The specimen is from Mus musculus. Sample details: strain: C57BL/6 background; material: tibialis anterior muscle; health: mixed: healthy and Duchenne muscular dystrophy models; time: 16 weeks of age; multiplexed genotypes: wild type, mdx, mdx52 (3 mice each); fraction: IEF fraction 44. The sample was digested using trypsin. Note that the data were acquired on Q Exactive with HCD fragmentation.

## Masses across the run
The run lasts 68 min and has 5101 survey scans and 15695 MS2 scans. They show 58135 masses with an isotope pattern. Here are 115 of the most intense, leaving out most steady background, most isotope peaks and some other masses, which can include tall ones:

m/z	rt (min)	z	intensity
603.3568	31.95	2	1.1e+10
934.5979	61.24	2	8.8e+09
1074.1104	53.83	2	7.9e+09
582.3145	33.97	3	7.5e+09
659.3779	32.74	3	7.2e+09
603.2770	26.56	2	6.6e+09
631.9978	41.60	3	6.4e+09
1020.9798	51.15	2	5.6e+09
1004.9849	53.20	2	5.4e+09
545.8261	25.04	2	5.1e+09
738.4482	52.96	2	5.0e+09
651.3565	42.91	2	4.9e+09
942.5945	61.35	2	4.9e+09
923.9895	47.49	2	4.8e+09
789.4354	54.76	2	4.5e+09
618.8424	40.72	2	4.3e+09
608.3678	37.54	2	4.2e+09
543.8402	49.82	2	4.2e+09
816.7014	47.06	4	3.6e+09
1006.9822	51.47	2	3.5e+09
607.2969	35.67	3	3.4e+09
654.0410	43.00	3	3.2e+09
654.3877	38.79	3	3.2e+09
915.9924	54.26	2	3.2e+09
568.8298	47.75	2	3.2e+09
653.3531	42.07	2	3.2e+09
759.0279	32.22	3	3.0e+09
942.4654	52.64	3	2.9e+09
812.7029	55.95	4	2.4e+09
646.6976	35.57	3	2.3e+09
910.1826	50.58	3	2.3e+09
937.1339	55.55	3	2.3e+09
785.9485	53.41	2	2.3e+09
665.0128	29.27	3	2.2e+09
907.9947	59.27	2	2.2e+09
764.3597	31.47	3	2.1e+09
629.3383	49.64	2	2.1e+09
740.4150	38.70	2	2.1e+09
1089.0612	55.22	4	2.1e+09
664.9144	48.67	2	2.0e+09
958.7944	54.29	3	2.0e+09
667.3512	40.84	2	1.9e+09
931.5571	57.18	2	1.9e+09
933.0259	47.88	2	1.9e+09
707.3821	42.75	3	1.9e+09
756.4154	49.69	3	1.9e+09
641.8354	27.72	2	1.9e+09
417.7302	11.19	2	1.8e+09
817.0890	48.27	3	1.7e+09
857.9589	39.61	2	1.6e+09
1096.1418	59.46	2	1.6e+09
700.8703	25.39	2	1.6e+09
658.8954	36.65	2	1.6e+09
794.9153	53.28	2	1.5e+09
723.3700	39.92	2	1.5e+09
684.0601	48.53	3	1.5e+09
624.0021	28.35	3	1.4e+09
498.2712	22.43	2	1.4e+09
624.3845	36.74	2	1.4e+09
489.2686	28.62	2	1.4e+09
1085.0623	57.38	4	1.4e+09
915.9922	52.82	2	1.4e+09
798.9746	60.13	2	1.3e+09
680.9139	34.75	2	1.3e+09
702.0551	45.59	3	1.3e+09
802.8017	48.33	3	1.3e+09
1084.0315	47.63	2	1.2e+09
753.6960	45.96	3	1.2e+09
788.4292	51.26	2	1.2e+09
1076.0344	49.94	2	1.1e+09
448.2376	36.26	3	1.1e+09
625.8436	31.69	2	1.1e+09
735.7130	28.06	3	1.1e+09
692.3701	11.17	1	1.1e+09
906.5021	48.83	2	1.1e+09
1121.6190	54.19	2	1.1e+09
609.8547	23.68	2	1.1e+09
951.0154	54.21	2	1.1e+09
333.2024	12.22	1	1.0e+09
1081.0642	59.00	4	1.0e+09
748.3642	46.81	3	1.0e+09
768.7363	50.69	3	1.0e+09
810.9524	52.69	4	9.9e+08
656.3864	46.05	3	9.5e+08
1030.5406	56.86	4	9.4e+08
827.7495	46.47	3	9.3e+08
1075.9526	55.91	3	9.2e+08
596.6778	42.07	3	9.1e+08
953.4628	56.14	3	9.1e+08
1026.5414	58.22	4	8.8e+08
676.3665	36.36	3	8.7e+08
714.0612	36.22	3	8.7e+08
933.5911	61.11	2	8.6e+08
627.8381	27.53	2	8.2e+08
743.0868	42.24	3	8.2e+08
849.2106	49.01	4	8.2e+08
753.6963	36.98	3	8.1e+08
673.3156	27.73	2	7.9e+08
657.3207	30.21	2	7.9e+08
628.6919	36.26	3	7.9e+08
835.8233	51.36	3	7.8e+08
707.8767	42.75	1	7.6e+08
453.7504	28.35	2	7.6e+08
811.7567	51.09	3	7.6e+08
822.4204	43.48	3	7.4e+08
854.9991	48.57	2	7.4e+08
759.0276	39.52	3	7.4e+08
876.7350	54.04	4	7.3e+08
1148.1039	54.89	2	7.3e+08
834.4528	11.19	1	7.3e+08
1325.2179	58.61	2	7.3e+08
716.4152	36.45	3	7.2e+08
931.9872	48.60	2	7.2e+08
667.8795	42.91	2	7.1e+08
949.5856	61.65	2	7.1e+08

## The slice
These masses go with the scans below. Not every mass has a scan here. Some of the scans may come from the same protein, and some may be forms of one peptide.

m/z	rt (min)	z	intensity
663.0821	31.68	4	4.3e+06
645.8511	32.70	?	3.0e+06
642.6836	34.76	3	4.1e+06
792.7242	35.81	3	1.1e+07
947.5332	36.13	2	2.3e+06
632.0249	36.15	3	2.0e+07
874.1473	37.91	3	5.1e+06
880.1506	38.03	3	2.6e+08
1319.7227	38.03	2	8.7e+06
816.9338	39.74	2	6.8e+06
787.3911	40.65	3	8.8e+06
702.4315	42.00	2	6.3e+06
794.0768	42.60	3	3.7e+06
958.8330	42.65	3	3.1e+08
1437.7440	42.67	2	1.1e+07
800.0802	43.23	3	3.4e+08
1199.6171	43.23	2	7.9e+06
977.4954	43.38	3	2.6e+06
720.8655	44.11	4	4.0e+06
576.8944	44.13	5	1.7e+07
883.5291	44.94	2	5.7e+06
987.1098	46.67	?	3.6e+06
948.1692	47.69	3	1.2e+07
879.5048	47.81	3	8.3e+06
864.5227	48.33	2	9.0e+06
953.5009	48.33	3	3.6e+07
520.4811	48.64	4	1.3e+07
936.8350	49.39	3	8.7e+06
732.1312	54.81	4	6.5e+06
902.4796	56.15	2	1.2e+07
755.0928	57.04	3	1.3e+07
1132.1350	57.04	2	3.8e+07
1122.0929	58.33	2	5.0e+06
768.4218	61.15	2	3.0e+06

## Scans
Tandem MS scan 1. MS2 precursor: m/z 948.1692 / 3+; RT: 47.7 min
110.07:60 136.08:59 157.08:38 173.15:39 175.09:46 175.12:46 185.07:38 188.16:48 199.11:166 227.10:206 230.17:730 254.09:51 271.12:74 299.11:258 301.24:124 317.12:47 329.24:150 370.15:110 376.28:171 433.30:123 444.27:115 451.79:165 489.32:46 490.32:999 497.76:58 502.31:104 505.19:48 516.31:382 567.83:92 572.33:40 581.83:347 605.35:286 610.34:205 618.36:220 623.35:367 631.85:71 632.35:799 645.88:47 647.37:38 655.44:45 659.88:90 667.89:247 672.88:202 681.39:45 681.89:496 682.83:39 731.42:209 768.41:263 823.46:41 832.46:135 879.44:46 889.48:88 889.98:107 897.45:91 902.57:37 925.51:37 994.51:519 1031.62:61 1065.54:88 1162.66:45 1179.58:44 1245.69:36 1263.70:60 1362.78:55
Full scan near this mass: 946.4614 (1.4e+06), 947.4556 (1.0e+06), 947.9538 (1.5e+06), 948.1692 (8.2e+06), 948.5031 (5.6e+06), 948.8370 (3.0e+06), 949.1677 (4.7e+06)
Proposed peptide: [+229.1629]-VSK[+229.1629]EEMTVVW[+15.9949]NAPEYDGGK[+229.1629]
Chance of being right: 0.99
Explained peaks: 136.08 imm. Y, 199.11 internal PE-CO, 227.10 internal PE, 230.17 whole tag, 301.24 a1, 317.12 internal W[+15.9949]N, 329.24 b1, 376.28 y1, 433.30 y2, 451.79 b4^2+, 490.32 y3, 497.76 y7^2+, 505.19 internal PEYD, 516.31 b5^2+, 581.83 b6^2+, 605.35 y4, 623.35 b7-H2O^2+, 632.35 b7^2+, 672.88 b8-H2O^2+, 681.89 b8^2+, 731.42 b9^2+, 768.41 y5, 823.46 b10-H2O^2+, 832.46 b10^2+, 879.44 y6-H2O, 889.48 b11^2+, 889.98 b11^2+ isotope, 897.45 y6, 902.57 b4, 994.51 y7, 1031.62 b5, 1065.54 y8, 1162.66 b6, 1179.58 y9, 1245.69 b7-H2O, 1263.70 b7, 1362.78 b8

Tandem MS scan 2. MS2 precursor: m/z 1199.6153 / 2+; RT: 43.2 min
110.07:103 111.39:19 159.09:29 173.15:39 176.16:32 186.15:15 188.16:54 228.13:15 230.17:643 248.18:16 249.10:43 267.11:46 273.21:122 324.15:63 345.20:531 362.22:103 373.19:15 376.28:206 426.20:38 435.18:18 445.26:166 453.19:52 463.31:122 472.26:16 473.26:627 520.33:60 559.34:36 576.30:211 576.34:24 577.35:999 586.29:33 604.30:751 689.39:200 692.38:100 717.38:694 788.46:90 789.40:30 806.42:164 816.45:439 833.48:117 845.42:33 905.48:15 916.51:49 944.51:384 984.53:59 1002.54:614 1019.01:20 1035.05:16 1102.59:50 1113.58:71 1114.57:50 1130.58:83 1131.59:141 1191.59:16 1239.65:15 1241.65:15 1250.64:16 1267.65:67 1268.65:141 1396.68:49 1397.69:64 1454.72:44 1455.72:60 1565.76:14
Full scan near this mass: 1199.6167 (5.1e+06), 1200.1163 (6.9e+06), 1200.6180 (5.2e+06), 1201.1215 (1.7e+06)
Proposed peptide: [+229.1629]-DQMLVQWHEPVNDGGSK[+229.1629]
Chance of being right: 0.99
Explained peaks: 110.07 imm. H, 159.09 imm. W, 228.13 internal VQ, 230.17 whole tag, 249.10 internal HE-H2O, 267.11 internal HE, 324.15 internal WH, 345.20 b1, 373.19 internal QML, 376.28 y1, 426.20 internal PVND, 435.18 internal WHE-H2O, 445.26 a2, 453.19 internal WHE, 463.31 y2, 472.26 internal QMLV, 473.26 b2, 520.33 y3, 559.34 y4-H2O, 576.30 a3, 577.35 y4, 586.29 b3-H2O, 604.30 b3, 689.39 a4, 692.38 y5, 717.38 b4, 788.46 a5, 789.40 y6-NH3, 806.42 y6, 816.45 b5, 845.42 b12-NH3^2+, 905.48 y7, 916.51 a6, 944.51 b6, 984.53 y8-H2O, 1002.54 y8, 1019.01 y16-NH3^2+, 1102.59 a7, 1113.58 y9-H2O, 1130.58 b7, 1131.59 y9, 1239.65 a8, 1267.65 b8, 1268.65 y10, 1396.68 b9, 1397.69 b9 isotope, 1454.72 y11, 1455.72 y11 isotope, 1565.76 y12-NH3

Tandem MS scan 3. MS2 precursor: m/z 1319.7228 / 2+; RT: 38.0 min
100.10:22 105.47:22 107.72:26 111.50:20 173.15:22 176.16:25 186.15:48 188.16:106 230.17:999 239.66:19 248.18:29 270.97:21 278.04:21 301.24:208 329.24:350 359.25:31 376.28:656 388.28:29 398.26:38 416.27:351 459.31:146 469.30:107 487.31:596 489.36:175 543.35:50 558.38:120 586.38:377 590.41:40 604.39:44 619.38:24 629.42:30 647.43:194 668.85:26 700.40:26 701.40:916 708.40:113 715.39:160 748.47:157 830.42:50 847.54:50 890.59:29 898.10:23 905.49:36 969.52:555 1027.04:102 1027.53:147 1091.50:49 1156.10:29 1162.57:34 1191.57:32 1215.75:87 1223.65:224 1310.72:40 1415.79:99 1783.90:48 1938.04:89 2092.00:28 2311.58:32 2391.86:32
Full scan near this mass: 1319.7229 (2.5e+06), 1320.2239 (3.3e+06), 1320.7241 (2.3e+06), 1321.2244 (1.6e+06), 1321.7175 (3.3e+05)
Proposed peptide: [+229.1629]-VSAVN[+0.9840]GAGK[+229.1629]GDSC[+57.0215]EVTGTIK[+229.1629]
Chance of being right: 0.99
Explained peaks: 230.17 whole tag, 301.24 a1, 329.24 b1, 359.25 y1-NH3, 376.28 y1, 388.28 a2, 398.26 b2-H2O, 416.27 b2, 459.31 a3, 469.30 b3-H2O, 487.31 b3, 489.36 y2, 543.35 internal GAGK[+229.1629], 558.38 a4, 586.38 b4, 590.41 y3, 629.42 y4-H2O, 647.43 y4, 701.40 b5, 708.40 b11^2+, 748.47 y5, 847.54 y6, 905.49 y13^2+, 969.52 y15^2+, 1027.04 y16^2+, 1027.53 y16^2+ isotope, 1223.65 y9, 1310.72 precursor-H2O^2+, 1415.79 b11, 1938.04 y15

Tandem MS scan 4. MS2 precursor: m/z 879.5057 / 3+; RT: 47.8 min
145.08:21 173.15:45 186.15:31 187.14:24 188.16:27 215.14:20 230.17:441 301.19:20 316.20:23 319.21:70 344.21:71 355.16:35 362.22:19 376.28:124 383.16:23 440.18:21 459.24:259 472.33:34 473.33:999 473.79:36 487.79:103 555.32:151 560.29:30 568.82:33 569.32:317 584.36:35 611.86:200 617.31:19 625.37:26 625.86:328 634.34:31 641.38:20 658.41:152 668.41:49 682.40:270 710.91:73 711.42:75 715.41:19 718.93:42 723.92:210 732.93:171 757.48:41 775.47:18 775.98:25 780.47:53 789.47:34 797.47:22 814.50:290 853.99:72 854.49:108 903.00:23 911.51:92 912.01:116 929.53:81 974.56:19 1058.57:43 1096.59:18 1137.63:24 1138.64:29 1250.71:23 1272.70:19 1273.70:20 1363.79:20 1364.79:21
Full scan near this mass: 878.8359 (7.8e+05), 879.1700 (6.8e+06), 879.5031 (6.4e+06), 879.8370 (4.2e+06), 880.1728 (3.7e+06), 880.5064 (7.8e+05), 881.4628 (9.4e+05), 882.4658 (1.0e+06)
Proposed peptide: [+229.1629]-NDTGK[+229.1629]YILTIEN[+0.9840]GVGQPK[+229.1629] via the M+1 peak
Chance of being right: 0.90
Explained peaks: 187.14 internal LT-CO, 215.14 internal LT, 230.17 whole tag, 344.21 b1, 376.28 y1, 459.24 b2, 473.33 y2, 487.79 b5^2+, 560.29 b3, 569.32 b6^2+, 584.36 y3-NH3, 617.31 b4, 625.86 b7^2+, 641.38 y4-NH3, 658.41 y4, 682.40 b8^2+, 723.92 b9-H2O^2+, 732.93 b9^2+, 757.48 y5, 780.47 b10-H2O^2+, 789.47 b10^2+, 797.47 y6-NH3, 814.50 y6, 853.99 b11^2+, 854.49 b11^2+ isotope, 903.00 b12-NH3^2+, 911.51 b12^2+, 912.01 b12^2+ isotope, 929.53 y7, 974.56 b5, 1058.57 y8, 1137.63 b6, 1138.64 b6 isotope, 1250.71 b7, 1272.70 y10, 1273.70 y10 isotope, 1363.79 b8, 1364.79 b8 isotope

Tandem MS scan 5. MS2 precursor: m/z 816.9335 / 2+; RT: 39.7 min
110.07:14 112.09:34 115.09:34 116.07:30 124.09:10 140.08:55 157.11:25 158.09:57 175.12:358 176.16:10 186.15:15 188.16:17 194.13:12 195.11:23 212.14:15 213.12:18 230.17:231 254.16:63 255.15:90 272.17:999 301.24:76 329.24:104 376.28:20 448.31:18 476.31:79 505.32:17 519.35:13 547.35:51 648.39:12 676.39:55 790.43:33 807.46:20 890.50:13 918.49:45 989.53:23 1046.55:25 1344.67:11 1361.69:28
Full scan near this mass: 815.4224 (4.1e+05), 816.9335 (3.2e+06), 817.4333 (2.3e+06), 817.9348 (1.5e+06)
Proposed peptide: [+229.1629]-VFAENQAGLSDPR
Chance of being right: 0.99
Explained peaks: 112.09 imm. R-NH3, 157.11 y1-H2O, 158.09 y1-NH3, 175.12 y1, 230.17 whole tag, 254.16 y2-H2O, 255.15 y2-NH3, 272.17 y2, 301.24 a1, 329.24 b1, 448.31 a2, 476.31 b2, 519.35 a3, 547.35 b3, 648.39 a4, 676.39 b4, 790.43 b5, 890.50 a6, 918.49 b6, 989.53 b7, 1046.55 b8, 1344.67 b11-NH3, 1361.69 b11

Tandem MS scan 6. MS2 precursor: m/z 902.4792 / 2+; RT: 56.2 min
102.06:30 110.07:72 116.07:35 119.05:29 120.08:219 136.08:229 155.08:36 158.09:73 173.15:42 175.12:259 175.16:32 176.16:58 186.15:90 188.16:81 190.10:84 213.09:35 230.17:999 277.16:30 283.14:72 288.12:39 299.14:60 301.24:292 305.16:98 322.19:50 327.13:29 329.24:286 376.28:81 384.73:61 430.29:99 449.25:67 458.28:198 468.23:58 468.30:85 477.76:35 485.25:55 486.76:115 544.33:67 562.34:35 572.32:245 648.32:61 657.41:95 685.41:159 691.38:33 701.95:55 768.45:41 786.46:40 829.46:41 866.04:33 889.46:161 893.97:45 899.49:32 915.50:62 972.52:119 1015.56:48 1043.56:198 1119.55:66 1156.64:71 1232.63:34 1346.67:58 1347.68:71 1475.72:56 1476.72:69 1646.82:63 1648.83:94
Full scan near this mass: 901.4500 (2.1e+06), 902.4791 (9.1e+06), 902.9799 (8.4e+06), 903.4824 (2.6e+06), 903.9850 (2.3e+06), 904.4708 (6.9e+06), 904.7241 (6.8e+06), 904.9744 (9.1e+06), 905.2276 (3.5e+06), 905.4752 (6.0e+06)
Proposed peptide: [+229.1629]-VENLTEGAIYYFR
Chance of being right: 0.99
Explained peaks: 102.06 imm. E, 120.08 imm. F, 136.08 imm. Y, 158.09 y1-NH3, 175.12 y1, 230.17 whole tag, 277.16 internal IY, 288.12 internal TEG, 299.14 internal YY-CO, 301.24 a1, 305.16 y2-NH3, 322.19 y2, 327.13 internal YY, 329.24 b1, 430.29 a2, 458.28 b2, 468.23 y3-NH3, 485.25 y3, 544.33 a3, 572.32 b3, 648.32 y4, 657.41 a4, 685.41 b4, 768.45 b5-H2O, 786.46 b5, 889.46 y7, 893.97 precursor-NH3^2+, 915.50 b6, 972.52 b7, 1015.56 a8, 1043.56 b8, 1119.55 y9, 1156.64 b9, 1232.63 y10, 1346.67 y11, 1347.68 y11 isotope, 1475.72 y12, 1476.72 y12 isotope

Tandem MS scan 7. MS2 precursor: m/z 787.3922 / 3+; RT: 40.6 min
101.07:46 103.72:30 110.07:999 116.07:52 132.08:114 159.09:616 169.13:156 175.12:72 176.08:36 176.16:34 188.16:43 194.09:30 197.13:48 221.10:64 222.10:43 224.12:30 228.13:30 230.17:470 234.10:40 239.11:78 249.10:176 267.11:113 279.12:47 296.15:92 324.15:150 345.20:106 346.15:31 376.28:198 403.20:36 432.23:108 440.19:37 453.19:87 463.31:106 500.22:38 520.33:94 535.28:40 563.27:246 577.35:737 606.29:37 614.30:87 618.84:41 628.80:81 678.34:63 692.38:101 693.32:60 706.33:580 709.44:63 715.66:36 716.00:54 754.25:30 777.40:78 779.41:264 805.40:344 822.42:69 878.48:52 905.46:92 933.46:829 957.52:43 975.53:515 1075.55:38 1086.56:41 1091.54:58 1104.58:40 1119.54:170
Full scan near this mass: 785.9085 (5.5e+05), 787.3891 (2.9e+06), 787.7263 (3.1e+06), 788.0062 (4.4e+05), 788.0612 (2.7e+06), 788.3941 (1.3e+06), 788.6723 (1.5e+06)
Proposed peptide: [+229.1629]-DSME[+14.0157]VQWHEPVSDGGSK[+229.1629]
Chance of being right: 0.90
Explained peaks: 101.07 imm. Q, 110.07 imm. H, 159.09 imm. W, 169.13 internal PV-CO, 197.13 internal PV, 228.13 internal VQ, 230.17 whole tag, 239.11 internal HE-CO, 249.10 internal HE-H2O, 267.11 internal HE, 296.15 internal WH-CO, 324.15 internal WH, 345.20 b1, 376.28 y1, 432.23 b2, 453.19 internal WHE, 463.31 y2, 520.33 y3, 535.28 a3, 563.27 b3, 577.35 y4, 628.80 b8^2+, 678.34 a4, 692.38 y5, 693.32 b9^2+, 706.33 b4, 777.40 a5, 779.41 y6, 805.40 b5, 878.48 y7, 905.46 a6, 933.46 b6, 957.52 y8-H2O, 975.53 y8, 1086.56 y9-H2O, 1091.54 a7, 1104.58 y9, 1119.54 b7

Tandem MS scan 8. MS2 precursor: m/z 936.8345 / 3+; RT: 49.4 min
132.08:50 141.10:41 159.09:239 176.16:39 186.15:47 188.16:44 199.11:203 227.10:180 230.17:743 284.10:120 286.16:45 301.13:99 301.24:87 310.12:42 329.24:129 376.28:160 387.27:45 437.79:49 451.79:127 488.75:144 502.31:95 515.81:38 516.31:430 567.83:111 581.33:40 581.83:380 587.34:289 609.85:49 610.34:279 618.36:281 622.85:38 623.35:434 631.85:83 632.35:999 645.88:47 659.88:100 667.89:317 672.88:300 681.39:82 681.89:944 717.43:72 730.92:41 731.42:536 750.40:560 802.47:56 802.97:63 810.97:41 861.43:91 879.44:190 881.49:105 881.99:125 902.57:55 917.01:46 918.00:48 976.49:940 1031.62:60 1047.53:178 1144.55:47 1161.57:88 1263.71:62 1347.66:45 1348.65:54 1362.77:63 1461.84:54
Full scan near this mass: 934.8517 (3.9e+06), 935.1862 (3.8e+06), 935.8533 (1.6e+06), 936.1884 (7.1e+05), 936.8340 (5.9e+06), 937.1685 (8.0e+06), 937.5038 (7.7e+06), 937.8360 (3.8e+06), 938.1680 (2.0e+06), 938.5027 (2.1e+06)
Compared with scan 1, the neutral mass is about 34.00 Da lighter. The peaks in common include scan 1's b5^2+, b6^2+, b7, b7^2+, b8, b8^2+, b9^2+ and y1.
Proposed peptide: [+229.1629]-VSK[+229.1629]EEMTVVWNAPEYD[-18.0106]GGK[+229.1629]
Chance of being right: 0.85
Lower-ranked matches: other, probability 0.15
Explained peaks: 159.09 imm. W, 199.11 internal PE-CO, 227.10 internal PE, 230.17 whole tag, 286.16 internal VW, 301.13 internal WN, 301.24 a1, 329.24 b1, 376.28 y1, 387.27 b3^2+, 451.79 b4^2+, 488.75 y7^2+, 516.31 b5^2+, 581.83 b6^2+, 587.34 y4, 623.35 b7-H2O^2+, 632.35 b7^2+, 672.88 b8-H2O^2+, 681.89 b8^2+, 731.42 b9^2+, 750.40 y5, 861.43 y6-H2O, 879.44 y6, 881.49 b11^2+, 881.99 b11^2+ isotope, 902.57 b4, 917.01 b12^2+, 976.49 y7, 1031.62 b5, 1047.53 y8, 1144.55 y9-NH3, 1161.57 y9, 1263.71 b7, 1347.66 y10, 1348.65 y10 isotope, 1362.77 b8, 1461.84 b9

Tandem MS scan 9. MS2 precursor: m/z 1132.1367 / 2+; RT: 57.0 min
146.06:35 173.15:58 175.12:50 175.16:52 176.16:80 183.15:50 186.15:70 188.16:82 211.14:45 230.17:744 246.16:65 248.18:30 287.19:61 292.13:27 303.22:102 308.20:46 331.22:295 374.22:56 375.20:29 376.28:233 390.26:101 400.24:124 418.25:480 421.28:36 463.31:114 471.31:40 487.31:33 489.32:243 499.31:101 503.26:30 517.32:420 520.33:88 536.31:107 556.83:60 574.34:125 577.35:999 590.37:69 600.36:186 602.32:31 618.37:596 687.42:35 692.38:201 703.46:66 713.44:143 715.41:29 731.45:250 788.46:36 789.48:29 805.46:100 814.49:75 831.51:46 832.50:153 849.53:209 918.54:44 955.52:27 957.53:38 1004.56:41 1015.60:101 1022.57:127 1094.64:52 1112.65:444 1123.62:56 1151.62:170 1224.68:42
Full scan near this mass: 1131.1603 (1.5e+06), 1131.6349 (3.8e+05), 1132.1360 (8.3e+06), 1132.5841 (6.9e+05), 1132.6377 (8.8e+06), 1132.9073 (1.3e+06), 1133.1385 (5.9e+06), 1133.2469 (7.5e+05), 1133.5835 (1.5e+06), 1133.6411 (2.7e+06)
Proposed peptide: [+229.1629]-TSVTLTW[+3.9949]EPPLLDGGSK[+229.1629]
Chance of being right: 0.90
Explained peaks: 183.15 internal PL-CO, 211.14 internal PL, 230.17 whole tag, 292.13 internal TW[+3.9949], 303.22 a1, 308.20 internal PPL, 331.22 b1, 376.28 y1, 390.26 a2, 400.24 b2-H2O, 418.25 b2, 421.28 internal PPLL, 463.31 y2, 489.32 a3, 499.31 b3-H2O, 517.32 b3, 520.33 y3, 536.31 internal PPLLD, 556.83 y9^2+, 577.35 y4, 590.37 a4, 600.36 b4-H2O, 618.37 b4, 692.38 y5, 703.46 a5, 713.44 b5-H2O, 731.45 b5, 805.46 y6, 814.49 b6-H2O, 832.50 b6, 918.54 y7, 1004.56 b7-H2O, 1015.60 y8, 1022.57 b7, 1094.64 y9-H2O, 1112.65 y9, 1123.62 precursor-NH3^2+, 1151.62 b8

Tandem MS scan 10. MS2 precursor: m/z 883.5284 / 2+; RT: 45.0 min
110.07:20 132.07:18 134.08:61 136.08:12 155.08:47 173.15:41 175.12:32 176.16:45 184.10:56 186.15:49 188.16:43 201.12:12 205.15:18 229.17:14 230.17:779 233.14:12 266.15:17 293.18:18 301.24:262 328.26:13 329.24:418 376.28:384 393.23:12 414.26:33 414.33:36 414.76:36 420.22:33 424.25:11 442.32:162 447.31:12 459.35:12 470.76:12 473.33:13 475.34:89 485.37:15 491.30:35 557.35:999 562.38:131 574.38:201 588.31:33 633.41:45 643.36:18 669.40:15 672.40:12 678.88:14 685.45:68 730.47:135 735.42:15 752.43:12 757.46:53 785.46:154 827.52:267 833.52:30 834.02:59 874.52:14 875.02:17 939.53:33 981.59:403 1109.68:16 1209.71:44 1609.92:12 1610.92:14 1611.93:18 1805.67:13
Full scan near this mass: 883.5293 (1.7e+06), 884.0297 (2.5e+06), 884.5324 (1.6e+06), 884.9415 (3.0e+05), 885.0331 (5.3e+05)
Proposed peptide: [+229.1629]-VLDK[+100.0160]PGPPASVK[+229.1629]
Chance of being right: 0.90
Explained peaks: 155.08 internal PG, 230.17 whole tag, 266.15 internal PPA, 301.24 a1, 329.24 b1, 376.28 y1, 414.26 y6^2+, 414.33 a2, 420.22 internal PGPPA, 442.32 b2, 475.34 y2, 491.30 y8^2+, 557.35 b3, 562.38 y3, 633.41 y4, 730.47 y5, 757.46 a4, 785.46 b4, 827.52 y6, 874.52 precursor-H2O^2+, 875.02 precursor-NH3^2+, 939.53 b6, 981.59 y8, 1209.71 y9

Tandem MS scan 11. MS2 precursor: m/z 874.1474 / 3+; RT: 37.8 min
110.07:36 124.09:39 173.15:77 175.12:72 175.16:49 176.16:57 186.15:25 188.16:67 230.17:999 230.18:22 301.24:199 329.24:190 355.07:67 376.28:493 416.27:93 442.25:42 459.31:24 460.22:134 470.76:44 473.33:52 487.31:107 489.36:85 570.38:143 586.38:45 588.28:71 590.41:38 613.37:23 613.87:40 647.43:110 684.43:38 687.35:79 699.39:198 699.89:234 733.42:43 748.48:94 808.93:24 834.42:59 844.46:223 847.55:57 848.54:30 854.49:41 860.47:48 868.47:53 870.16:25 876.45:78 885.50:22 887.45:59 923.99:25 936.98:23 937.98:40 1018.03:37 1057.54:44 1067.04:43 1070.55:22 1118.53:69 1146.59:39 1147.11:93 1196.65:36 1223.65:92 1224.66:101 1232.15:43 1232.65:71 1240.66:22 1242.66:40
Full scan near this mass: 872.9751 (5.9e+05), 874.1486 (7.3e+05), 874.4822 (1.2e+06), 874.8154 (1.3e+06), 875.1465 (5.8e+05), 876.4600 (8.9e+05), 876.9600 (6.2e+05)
Compared with scan 3, the neutral mass is about 18.01 Da lighter. Recurring here: that scan's b4, y1, y2, y3, y4, y5, y6 and y9. Moved by the same mass, divided by the ion's charge: that scan's b11^2+ to 699.39, y16^2+ to 1018.03.
Proposed peptide: [+229.1629]-VSAVN[-17.0265]GAGK[+229.1629]GDSC[+57.0215]EVTGTIK[+229.1629]
Chance of being right: 0.70
Lower-ranked matches: other, probability 0.30
Explained peaks: 230.17 whole tag, 301.24 a1, 329.24 b1, 376.28 y1, 416.27 b2, 459.31 a3, 487.31 b3, 489.36 y2, 586.38 b4, 590.41 y3, 613.37 b9^2+, 647.43 y4, 699.39 b11^2+, 699.89 b11^2+ isotope, 748.48 y5, 847.55 y6, 868.47 b8, 887.45 b14^2+, 936.98 b15^2+, 1018.03 y16^2+, 1057.54 b18-H2O^2+, 1146.59 y19^2+, 1223.65 y9, 1224.66 y9 isotope

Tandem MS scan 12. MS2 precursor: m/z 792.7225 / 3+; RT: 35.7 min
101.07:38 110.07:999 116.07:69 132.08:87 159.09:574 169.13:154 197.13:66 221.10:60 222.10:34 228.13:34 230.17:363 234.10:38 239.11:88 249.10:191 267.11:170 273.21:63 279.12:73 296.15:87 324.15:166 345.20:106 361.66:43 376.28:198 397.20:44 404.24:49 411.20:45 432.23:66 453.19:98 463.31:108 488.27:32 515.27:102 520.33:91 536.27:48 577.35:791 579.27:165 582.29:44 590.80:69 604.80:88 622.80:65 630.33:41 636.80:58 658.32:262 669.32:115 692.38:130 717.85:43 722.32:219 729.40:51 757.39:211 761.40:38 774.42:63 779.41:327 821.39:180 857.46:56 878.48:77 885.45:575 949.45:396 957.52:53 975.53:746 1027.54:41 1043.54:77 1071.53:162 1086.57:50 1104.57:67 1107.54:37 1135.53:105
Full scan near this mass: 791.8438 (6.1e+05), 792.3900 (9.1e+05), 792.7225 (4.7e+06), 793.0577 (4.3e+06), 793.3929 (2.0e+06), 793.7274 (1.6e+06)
Relative to scan 7, this peptide measures about 15.99 Da heavier. The peaks in common include that scan's y2, y3, y4, y5, y6, y7, y8 and y9. Moved by the same mass: scan 7's b3 to 579.27, b4 to 722.32, b5 to 821.39, b6 to 949.45, b7 to 1135.53.
Proposed peptide: [+229.1629]-DSM[+15.9949]E[+14.0157]VQWHEPVSDGGSK[+229.1629]
Chance of being right: 0.90
Explained peaks: 101.07 imm. Q, 110.07 imm. H, 159.09 imm. W, 169.13 internal PV-CO, 197.13 internal PV, 228.13 internal VQ, 230.17 whole tag, 239.11 internal HE-CO, 249.10 internal HE-H2O, 267.11 internal HE, 296.15 internal WH-CO, 324.15 internal WH, 345.20 b1, 376.28 y1, 404.24 a2, 432.23 b2, 453.19 internal WHE, 463.31 y2, 488.27 y8^2+, 515.27 b3-CH4SO, 520.33 y3, 577.35 y4, 579.27 b3, 636.80 b8^2+, 658.32 b4-CH4SO, 692.38 y5, 722.32 b4, 757.39 b5-CH4SO, 761.40 y6-H2O, 779.41 y6, 821.39 b5, 878.48 y7, 885.45 b6-CH4SO, 949.45 b6, 957.52 y8-H2O, 975.53 y8, 1071.53 b7-CH4SO, 1086.57 y9-H2O, 1104.57 y9, 1107.54 a7, 1135.53 b7

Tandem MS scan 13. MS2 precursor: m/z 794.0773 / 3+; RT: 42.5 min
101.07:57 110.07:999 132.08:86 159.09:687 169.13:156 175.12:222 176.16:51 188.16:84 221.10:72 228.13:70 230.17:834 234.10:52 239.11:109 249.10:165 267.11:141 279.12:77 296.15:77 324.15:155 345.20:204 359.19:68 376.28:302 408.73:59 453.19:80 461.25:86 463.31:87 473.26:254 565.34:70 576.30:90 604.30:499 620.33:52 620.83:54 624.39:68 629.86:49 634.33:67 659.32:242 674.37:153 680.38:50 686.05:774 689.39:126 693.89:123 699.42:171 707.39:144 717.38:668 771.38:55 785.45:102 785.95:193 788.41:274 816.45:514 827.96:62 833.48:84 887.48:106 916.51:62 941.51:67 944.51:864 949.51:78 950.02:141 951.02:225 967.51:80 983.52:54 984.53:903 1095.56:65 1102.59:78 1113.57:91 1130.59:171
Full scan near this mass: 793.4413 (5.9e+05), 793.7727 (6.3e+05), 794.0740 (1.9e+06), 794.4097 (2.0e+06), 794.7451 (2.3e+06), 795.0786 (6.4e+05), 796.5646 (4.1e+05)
Against scan 2, this peptide measures about 18.01 Da lighter. Recurring here: that scan's b2, b3, b4, b5, b6, b7, y1 and y2. Shifted by that mass: scan 2's y5 to 674.37, y6 to 788.41, y7 to 887.48, y8 to 984.53, y9 to 1113.57.
Proposed peptide: [+229.1629]-DQMLVQWHEPVND[-18.0106]GGSK[+229.1629]
Chance of being right: 0.85
Lower-ranked matches: other, probability 0.15
Explained peaks: 101.07 imm. Q, 110.07 imm. H, 159.09 imm. W, 228.13 internal VQ, 230.17 whole tag, 239.11 internal HE-CO, 249.10 internal HE-H2O, 267.11 internal HE, 296.15 internal WH-CO, 324.15 internal WH, 345.20 b1, 376.28 y1, 453.19 internal WHE, 463.31 y2, 473.26 b2, 576.30 a3, 604.30 b3, 634.33 b8^2+, 674.37 y5, 689.39 a4, 717.38 b4, 771.38 y6-NH3, 788.41 y6, 816.45 b5, 887.48 y7, 916.51 a6, 944.51 b6, 967.51 y8-NH3, 984.53 y8, 1095.56 y9-H2O, 1102.59 a7, 1113.57 y9, 1130.59 b7

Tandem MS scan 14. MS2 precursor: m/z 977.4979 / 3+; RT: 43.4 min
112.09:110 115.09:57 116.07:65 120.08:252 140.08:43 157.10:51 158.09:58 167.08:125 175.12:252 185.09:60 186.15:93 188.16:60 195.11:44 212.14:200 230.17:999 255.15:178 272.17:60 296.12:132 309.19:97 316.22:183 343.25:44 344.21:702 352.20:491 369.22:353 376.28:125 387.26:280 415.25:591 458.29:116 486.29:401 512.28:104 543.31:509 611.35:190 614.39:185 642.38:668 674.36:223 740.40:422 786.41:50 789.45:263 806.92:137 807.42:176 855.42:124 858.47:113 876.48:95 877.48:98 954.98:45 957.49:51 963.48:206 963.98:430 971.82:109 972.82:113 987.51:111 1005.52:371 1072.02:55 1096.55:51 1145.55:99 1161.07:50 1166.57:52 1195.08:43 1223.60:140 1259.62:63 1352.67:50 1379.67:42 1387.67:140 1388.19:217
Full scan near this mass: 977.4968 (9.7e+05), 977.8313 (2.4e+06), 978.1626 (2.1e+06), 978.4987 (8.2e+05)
Proposed peptide: [+229.1629]-NAAGVFSEPSESTGAITARDEVE[+14.0157]PPR
Chance of being right: 0.90
Explained peaks: 112.09 imm. R-NH3, 120.08 imm. F, 157.10 internal GV, 158.09 y1-NH3, 167.08 internal PS-H2O, 175.12 y1, 185.09 internal PS, 195.11 internal PP, 230.17 whole tag, 255.15 y2-NH3, 272.17 y2, 316.22 a1, 344.21 b1, 352.20 y3-NH3, 369.22 y3, 387.26 a2, 415.25 b2, 458.29 a3, 486.29 b3, 512.28 y4, 543.31 b4, 611.35 y5, 614.39 a5, 642.38 b5, 740.40 y6, 789.45 b6, 806.92 y15^2+, 807.42 y15^2+ isotope, 855.42 y7, 858.47 b7-H2O, 876.48 b7, 877.48 b7 isotope, 963.48 y18^2+, 963.98 y18^2+ isotope, 971.82 precursor-NH3^3+, 987.51 b8-H2O, 1005.52 b8, 1166.57 y10-NH3, 1387.67 b12-H2O

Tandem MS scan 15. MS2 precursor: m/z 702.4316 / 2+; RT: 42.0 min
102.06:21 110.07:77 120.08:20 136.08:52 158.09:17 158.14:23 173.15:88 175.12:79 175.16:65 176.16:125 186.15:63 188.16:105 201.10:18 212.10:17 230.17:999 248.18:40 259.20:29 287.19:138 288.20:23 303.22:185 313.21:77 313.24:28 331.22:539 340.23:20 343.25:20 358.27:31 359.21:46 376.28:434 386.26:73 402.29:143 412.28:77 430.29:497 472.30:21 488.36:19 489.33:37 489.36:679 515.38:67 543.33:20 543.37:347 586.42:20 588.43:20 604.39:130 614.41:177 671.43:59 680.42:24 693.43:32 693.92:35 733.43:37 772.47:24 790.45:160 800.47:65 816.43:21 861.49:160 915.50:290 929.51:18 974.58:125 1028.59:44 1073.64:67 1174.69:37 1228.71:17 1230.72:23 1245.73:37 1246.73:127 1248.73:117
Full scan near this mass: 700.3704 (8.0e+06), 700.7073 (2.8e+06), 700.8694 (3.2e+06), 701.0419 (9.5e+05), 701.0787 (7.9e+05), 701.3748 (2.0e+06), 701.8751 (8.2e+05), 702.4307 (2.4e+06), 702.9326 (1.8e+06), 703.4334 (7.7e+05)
Proposed peptide: [+229.1629]-TVLAGEDLK[+229.1629]
Chance of being right: 0.99
Explained peaks: 102.06 imm. E, 230.17 whole tag, 303.22 a1, 331.22 b1, 358.27 y1-H2O, 376.28 y1, 402.29 a2, 412.28 b2-H2O, 430.29 b2, 489.36 y2, 515.38 a3, 543.37 b3, 586.42 a4, 604.39 y3, 614.41 b4, 671.43 b5, 693.43 precursor-H2O^2+, 693.92 precursor-NH3^2+, 733.43 y4, 772.47 a6, 790.45 y5, 800.47 b6, 861.49 y6, 915.50 b7, 974.58 y7, 1028.59 b8, 1073.64 y8

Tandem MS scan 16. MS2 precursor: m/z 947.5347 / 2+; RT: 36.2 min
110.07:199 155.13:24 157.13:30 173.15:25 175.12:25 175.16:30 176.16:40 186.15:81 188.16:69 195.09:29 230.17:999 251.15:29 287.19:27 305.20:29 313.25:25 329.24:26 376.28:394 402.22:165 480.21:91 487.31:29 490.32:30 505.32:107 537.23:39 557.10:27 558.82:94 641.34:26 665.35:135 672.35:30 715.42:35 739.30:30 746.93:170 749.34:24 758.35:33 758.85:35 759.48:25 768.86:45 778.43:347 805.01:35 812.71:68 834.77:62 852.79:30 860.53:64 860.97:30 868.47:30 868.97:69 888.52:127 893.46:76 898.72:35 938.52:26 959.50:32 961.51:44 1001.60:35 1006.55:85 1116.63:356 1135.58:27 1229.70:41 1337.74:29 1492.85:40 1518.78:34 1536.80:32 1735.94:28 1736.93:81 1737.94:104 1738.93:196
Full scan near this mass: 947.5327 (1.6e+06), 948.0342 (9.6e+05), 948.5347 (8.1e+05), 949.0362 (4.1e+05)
Proposed peptide: [+229.1629]-GDK[+229.1629]ELDLC[+57.0215]EK[+229.1629]
Chance of being right: 0.99
Explained peaks: 230.17 whole tag, 287.19 b1, 376.28 y1, 402.22 b2, 487.31 y2-H2O, 505.32 y2, 558.82 b6^2+, 665.35 y3, 715.42 internal DK[+229.1629]EL, 746.93 y8^2+, 759.48 b3, 778.43 y4, 860.53 a4, 888.52 b4, 893.46 y5, 1001.60 b5, 1006.55 y6, 1116.63 b6, 1135.58 y7, 1492.85 y8, 1518.78 b9

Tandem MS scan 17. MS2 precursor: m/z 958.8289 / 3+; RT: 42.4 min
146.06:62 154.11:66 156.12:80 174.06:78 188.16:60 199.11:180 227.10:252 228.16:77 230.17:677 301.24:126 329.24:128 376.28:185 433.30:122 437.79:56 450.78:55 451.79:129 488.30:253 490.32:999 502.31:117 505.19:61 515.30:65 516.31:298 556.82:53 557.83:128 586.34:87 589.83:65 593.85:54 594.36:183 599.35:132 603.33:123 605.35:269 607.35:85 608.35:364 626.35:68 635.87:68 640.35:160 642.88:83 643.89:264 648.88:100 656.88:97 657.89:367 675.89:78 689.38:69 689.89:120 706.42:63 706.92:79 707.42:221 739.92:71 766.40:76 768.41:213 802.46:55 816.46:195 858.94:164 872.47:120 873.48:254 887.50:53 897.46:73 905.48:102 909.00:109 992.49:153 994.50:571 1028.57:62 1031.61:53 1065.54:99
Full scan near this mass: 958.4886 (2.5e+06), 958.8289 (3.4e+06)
Relative to scan 1, the neutral mass is about 31.98 Da heavier. Shared peaks include scan 1's y1, y2, y3, y4, y5, y6, y7 and y8. Moved by the same mass, divided by the ion's charge: scan 1's b11^2+ to 905.48.
Proposed peptide: [+229.1629]-VSK[+229.1629]EEM[+15.9949]TVVW[+31.9898]NAPEYDGGK[+229.1629]
Chance of being right: 0.85
Lower-ranked matches: other, probability 0.15
Explained peaks: 230.17 whole tag, 301.24 a1, 329.24 b1, 376.28 y1, 433.30 y2, 451.79 b4^2+, 490.32 y3, 505.19 internal PEYD, 516.31 b5^2+, 589.83 b6^2+, 605.35 y4, 640.35 b7^2+, 689.89 b8^2+, 768.41 y5, 897.46 y6, 905.48 b11^2+, 994.50 y7, 1031.61 b5, 1065.54 y8

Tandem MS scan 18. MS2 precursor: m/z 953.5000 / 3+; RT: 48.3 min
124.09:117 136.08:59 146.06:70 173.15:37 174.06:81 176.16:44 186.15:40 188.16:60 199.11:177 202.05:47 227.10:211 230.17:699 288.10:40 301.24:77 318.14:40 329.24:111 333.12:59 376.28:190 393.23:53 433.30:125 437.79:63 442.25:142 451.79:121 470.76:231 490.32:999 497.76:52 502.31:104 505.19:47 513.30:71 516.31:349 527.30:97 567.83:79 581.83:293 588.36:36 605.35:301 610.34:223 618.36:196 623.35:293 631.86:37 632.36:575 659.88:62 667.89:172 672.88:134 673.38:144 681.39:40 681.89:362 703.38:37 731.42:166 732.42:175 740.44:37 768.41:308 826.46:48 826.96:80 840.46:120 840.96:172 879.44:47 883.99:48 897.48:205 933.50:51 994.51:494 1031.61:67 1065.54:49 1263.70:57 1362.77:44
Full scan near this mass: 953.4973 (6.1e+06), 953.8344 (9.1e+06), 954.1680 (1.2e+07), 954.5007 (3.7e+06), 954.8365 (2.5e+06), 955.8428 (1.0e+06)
Compared with scan 17, this peptide measures about 15.99 Da lighter. Shared peaks include that scan's b5^2+, y1, y2, y3, y4, y5, y7 and y8. Moved by the same mass, divided by the ion's charge: scan 17's b6^2+ to 581.83, b7^2+ to 632.36, b8^2+ to 681.89, b11^2+ to 897.48.
Proposed peptide: [+229.1629]-VSK[+229.1629]EEMTVVW[+31.9898]NAPEYDGGK[+229.1629]
Chance of being right: 0.90
Explained peaks: 136.08 imm. Y, 199.11 internal PE-CO, 227.10 internal PE, 230.17 whole tag, 301.24 a1, 318.14 internal VW[+31.9898], 329.24 b1, 333.12 internal W[+31.9898]N, 376.28 y1, 433.30 y2, 451.79 b4^2+, 490.32 y3, 497.76 y7^2+, 505.19 internal PEYD, 516.31 b5^2+, 581.83 b6^2+, 605.35 y4, 623.35 b7-H2O^2+, 632.36 b7^2+, 672.88 b8-H2O^2+, 673.38 b8-H2O^2+ isotope, 681.89 b8^2+, 703.38 internal SK[+229.1629]EE, 731.42 b9^2+, 768.41 y5, 840.46 b10^2+, 840.96 b10^2+ isotope, 879.44 y6-H2O, 897.48 b11^2+, 994.51 y7, 1031.61 b5, 1065.54 y8, 1263.70 b7, 1362.77 b8

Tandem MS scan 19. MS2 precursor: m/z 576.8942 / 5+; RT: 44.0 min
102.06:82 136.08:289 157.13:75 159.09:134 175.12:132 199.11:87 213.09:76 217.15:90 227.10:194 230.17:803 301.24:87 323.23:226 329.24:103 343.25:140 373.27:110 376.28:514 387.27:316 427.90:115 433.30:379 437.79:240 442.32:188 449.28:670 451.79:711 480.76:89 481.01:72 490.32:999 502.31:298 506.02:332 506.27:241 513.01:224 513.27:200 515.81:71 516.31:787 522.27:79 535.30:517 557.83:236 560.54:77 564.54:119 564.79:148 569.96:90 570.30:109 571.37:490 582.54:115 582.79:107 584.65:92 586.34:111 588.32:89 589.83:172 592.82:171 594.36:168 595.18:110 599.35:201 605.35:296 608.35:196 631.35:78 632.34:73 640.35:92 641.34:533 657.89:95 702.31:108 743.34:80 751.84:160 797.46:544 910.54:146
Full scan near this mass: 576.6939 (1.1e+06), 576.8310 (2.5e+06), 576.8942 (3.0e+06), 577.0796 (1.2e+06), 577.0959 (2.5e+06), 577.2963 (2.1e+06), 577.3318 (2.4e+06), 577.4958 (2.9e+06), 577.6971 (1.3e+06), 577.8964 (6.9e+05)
Against scan 1, this peptide measures about 37.95 Da heavier. Recurring here: scan 1's b1, b4^2+, b5^2+, y1, y2, y3 and y4.
Proposed peptide: [+229.1629]-VSK[+229.1629]EEM[+15.9949]TVVWNAPEYDGGK[+229.1629] plus a calcium ion in place of two protons (+37.947 Da), site not determined
Chance of being right: 0.90
Explained peaks: 102.06 imm. E, 136.08 imm. Y, 159.09 imm. W, 217.15 y2^2+, 230.17 whole tag, 301.24 a1, 329.24 b1, 376.28 y1, 387.27 b3^2+, 433.30 y2, 451.79 b4^2+, 490.32 y3, 516.31 b5^2+, 588.32 y4-NH3, 589.83 b6^2+, 605.35 y4, 631.35 b7-H2O^2+, 640.35 b7^2+, 702.31 y10^2+, 751.84 y11^2+

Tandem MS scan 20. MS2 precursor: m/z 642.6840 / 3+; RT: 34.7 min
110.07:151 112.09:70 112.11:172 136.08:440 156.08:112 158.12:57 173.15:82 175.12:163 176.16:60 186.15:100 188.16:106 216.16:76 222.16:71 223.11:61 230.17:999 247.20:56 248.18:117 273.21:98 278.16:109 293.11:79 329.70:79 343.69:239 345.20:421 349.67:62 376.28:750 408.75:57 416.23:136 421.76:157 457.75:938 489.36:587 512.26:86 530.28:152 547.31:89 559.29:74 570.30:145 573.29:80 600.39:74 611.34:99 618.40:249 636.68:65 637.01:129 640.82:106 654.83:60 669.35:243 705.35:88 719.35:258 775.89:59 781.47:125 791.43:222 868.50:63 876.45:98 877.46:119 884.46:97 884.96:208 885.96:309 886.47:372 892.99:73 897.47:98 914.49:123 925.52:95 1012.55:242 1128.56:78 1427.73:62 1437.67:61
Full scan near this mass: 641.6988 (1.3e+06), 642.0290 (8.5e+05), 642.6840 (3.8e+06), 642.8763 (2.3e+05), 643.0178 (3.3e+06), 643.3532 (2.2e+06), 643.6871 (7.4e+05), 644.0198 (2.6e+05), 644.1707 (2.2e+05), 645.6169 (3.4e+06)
Proposed peptide: [+229.1629]-DANRLN[+0.9840]SGSYELK[+229.1629]
Chance of being right: 0.98
Explained peaks: 112.09 imm. R-NH3, 136.08 imm. Y, 230.17 whole tag, 293.11 internal YE, 343.69 b4^2+, 345.20 b1, 376.28 y1, 416.23 b2, 457.75 b6^2+, 489.36 y2, 530.28 b3, 573.29 b9^2+, 600.39 y3-H2O, 618.40 y3, 636.68 precursor-H2O^3+, 637.01 precursor-NH3^3+, 654.83 b10^2+, 669.35 b4-NH3, 719.35 b11^2+, 775.89 b12^2+, 781.47 y4, 791.43 y12^2+, 868.50 y5, 897.47 b6-NH3, 914.49 b6, 925.52 y6, 1012.55 y7, 1437.67 b11

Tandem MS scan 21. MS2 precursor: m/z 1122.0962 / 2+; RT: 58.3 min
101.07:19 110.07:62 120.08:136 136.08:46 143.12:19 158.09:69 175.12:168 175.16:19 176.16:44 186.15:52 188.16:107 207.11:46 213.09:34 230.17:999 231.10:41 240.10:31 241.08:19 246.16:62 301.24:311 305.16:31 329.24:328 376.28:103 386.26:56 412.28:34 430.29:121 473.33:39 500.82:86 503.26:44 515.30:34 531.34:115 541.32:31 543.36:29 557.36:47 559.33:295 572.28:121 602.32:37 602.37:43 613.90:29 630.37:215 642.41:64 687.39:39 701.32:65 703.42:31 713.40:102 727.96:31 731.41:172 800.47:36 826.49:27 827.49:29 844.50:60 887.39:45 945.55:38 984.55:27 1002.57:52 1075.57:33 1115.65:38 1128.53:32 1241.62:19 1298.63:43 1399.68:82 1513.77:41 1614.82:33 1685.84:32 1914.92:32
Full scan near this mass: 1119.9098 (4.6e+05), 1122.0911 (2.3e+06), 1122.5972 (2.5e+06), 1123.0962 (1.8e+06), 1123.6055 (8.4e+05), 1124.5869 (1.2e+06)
Proposed peptide: [+229.1629]-VTEATITGLIQGEEYSFR
Chance of being right: 0.99
Explained peaks: 101.07 imm. Q, 120.08 imm. F, 136.08 imm. Y, 158.09 y1-NH3, 175.12 y1, 213.09 internal TE-H2O, 230.17 whole tag, 231.10 internal TE, 301.24 a1, 305.16 y2-NH3, 329.24 b1, 412.28 b2-H2O, 430.29 b2, 531.34 a3, 541.32 b3-H2O, 559.33 b3, 572.28 y4, 602.37 a4, 630.37 b4, 701.32 y5, 703.42 a5, 713.40 b5-H2O, 731.41 b5, 826.49 b6-H2O, 844.50 b6, 887.39 y7, 945.55 b7, 984.55 b8-H2O, 1002.57 b8, 1115.65 b9, 1128.53 y9, 1241.62 y10, 1298.63 y11, 1399.68 y12

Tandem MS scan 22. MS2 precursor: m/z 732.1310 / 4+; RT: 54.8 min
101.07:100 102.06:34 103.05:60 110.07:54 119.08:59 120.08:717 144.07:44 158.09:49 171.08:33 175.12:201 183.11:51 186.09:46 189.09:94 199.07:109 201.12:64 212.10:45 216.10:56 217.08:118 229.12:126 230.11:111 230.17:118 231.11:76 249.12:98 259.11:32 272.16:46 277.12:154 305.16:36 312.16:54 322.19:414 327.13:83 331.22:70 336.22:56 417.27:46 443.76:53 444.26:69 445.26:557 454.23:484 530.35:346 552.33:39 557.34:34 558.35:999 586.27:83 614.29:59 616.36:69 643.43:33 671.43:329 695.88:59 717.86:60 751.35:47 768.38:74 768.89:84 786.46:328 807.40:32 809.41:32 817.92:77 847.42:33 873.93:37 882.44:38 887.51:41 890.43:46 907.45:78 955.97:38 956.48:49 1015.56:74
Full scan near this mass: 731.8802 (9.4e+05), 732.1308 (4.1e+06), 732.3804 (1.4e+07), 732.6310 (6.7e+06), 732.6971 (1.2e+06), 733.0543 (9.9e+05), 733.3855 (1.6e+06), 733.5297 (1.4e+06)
Proposed peptide: [+229.1629]-TNIIDTQFEVTGLLEDHRYEFR
Chance of being right: 0.99
Explained peaks: 101.07 imm. Q, 102.06 imm. E, 110.07 imm. H, 120.08 imm. F, 158.09 y1-NH3, 175.12 y1, 183.11 internal VT-H2O, 189.09 internal DT-CO, 199.07 internal DT-H2O, 201.12 internal VT, 212.10 internal TQ-H2O, 217.08 internal DT, 229.12 internal ID, 230.11 internal TQ, 230.17 whole tag, 249.12 internal FE-CO, 259.11 internal FE-H2O, 272.16 internal TGL, 277.12 internal FE, 305.16 y2-NH3, 322.19 y2, 331.22 b1, 417.27 a2, 445.26 b2, 454.23 y6^2+, 530.35 a3, 558.35 b3, 586.27 internal HRYE, 614.29 y4, 643.43 a4, 671.43 b4, 717.86 y11^2+, 768.38 y12^2+, 768.89 y12^2+ isotope, 786.46 b5, 809.41 y13-NH3^2+, 817.92 y13^2+, 882.44 y14^2+, 887.51 b6, 890.43 y6-NH3, 907.45 y6, 955.97 y15^2+, 956.48 y15^2+ isotope, 1015.56 b7

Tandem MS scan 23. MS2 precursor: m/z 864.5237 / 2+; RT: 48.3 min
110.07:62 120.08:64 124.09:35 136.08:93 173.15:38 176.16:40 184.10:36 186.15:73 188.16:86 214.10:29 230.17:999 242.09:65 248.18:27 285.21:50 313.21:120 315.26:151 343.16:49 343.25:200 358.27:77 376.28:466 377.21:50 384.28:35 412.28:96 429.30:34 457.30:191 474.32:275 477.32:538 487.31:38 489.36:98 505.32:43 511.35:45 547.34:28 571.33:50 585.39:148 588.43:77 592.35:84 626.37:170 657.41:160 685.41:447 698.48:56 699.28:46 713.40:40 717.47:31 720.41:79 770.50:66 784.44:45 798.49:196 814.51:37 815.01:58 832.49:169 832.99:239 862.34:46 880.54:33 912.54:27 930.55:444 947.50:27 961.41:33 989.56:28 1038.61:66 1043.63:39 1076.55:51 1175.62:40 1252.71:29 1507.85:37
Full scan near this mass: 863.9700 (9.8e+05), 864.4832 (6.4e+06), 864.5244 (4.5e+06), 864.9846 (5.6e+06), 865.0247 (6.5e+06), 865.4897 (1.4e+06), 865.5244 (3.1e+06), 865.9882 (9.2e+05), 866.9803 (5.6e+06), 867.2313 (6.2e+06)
Proposed peptide: [+229.1629]-LNK[+100.0160]IPIQDTK[+229.1629]
Chance of being right: 0.90
Explained peaks: 230.17 whole tag, 315.26 a1, 343.16 internal NK[+100.0160], 343.25 b1, 358.27 y1-H2O, 376.28 y1, 429.30 a2, 457.30 b2, 477.32 y2, 592.35 y3, 657.41 a3, 685.41 b3, 720.41 y4, 770.50 a4, 798.49 b4, 912.54 y6-H2O, 930.55 y6, 1043.63 y7

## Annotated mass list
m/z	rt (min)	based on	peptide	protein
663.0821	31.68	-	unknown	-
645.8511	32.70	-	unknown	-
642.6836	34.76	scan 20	[+229.1629]-DANRLN[+0.9840]SGSYELK[+229.1629]	Ttn
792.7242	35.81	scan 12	[+229.1629]-DSM[+15.9949]E[+14.0157]VQWHEPVSDGGSK[+229.1629]	Ttn
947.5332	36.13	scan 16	[+229.1629]-GDK[+229.1629]ELDLC[+57.0215]EK[+229.1629]	Ttn
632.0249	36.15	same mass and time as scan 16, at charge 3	[+229.1629]-GDK[+229.1629]ELDLC[+57.0215]EK[+229.1629]	Ttn
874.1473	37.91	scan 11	[+229.1629]-VSAVN[-17.0265]GAGK[+229.1629]GDSC[+57.0215]EVTGTIK[+229.1629] (uncertain)	Ttn, if the peptide is right
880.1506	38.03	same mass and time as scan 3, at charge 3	[+229.1629]-VSAVN[+0.9840]GAGK[+229.1629]GDSC[+57.0215]EVTGTIK[+229.1629]	Ttn
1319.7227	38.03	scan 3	[+229.1629]-VSAVN[+0.9840]GAGK[+229.1629]GDSC[+57.0215]EVTGTIK[+229.1629]	Ttn
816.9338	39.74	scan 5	[+229.1629]-VFAENQAGLSDPR	Ttn
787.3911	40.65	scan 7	[+229.1629]-DSME[+14.0157]VQWHEPVSDGGSK[+229.1629]	Ttn
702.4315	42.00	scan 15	[+229.1629]-TVLAGEDLK[+229.1629]	Ttn
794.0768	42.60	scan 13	[+229.1629]-DQMLVQWHEPVND[-18.0106]GGSK[+229.1629]	Ttn
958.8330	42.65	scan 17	[+229.1629]-VSK[+229.1629]EEM[+15.9949]TVVW[+31.9898]NAPEYDGGK[+229.1629]	Ttn
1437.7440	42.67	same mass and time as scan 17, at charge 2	[+229.1629]-VSK[+229.1629]EEM[+15.9949]TVVW[+31.9898]NAPEYDGGK[+229.1629]	Ttn
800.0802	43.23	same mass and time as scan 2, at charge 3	[+229.1629]-DQMLVQWHEPVNDGGSK[+229.1629]	Ttn
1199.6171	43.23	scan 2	[+229.1629]-DQMLVQWHEPVNDGGSK[+229.1629]	Ttn
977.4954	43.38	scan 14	[+229.1629]-NAAGVFSEPSESTGAITARDEVE[+14.0157]PPR	Ttn
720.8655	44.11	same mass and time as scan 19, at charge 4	[+229.1629]-VSK[+229.1629]EEM[+15.9949]TVVWNAPEYDGGK[+229.1629] and a calcium ion in place of two protons (+37.947 Da), position not fixed by the fragments	Ttn
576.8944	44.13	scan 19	[+229.1629]-VSK[+229.1629]EEM[+15.9949]TVVWNAPEYDGGK[+229.1629] with a calcium ion in place of two protons (+37.947 Da); the site is not settled	Ttn
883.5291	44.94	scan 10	[+229.1629]-VLDK[+100.0160]PGPPASVK[+229.1629]	Ttn
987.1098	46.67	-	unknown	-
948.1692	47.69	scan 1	[+229.1629]-VSK[+229.1629]EEMTVVW[+15.9949]NAPEYDGGK[+229.1629]	Ttn
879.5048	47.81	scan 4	[+229.1629]-NDTGK[+229.1629]YILTIEN[+0.9840]GVGQPK[+229.1629] via the M+1 peak	Ttn
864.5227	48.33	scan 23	[+229.1629]-LNK[+100.0160]IPIQDTK[+229.1629]	Ttn
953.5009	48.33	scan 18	[+229.1629]-VSK[+229.1629]EEMTVVW[+31.9898]NAPEYDGGK[+229.1629]	Ttn
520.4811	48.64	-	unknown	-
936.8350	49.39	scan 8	[+229.1629]-VSK[+229.1629]EEMTVVWNAPEYD[-18.0106]GGK[+229.1629]	Ttn
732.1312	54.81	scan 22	[+229.1629]-TNIIDTQFEVTGLLEDHRYEFR	Ttn
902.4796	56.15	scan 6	[+229.1629]-VENLTEGAIYYFR	Ttn
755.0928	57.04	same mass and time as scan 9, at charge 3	[+229.1629]-TSVTLTW[+3.9949]EPPLLDGGSK[+229.1629]	Ttn
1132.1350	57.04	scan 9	[+229.1629]-TSVTLTW[+3.9949]EPPLLDGGSK[+229.1629]	Ttn
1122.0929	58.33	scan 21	[+229.1629]-VTEATITGLIQGEEYSFR	Ttn
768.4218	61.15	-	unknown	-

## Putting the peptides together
- Scans 1, 2, 3, 4, 5, 6, 7, 8, 9, 10, 12, 13, 14, 15, 16, 17, 18, 19, 20, 21, 22 and 23: 16 peptides of Titin (Ttn, A2ASS6). These scans cover residues 20196-20214, 21174-21185, 23755-23771, 23892-23909, 23947-23955, 24144-24160, 24280-24301, 24306-24331, 25965-25977, 26308-26324, 26343-26352, 28236-28248, 28723-28735, 29126-29143, 30117-30136 and 30873-30882 of its 35213 residues. Scan 11 may belong here too.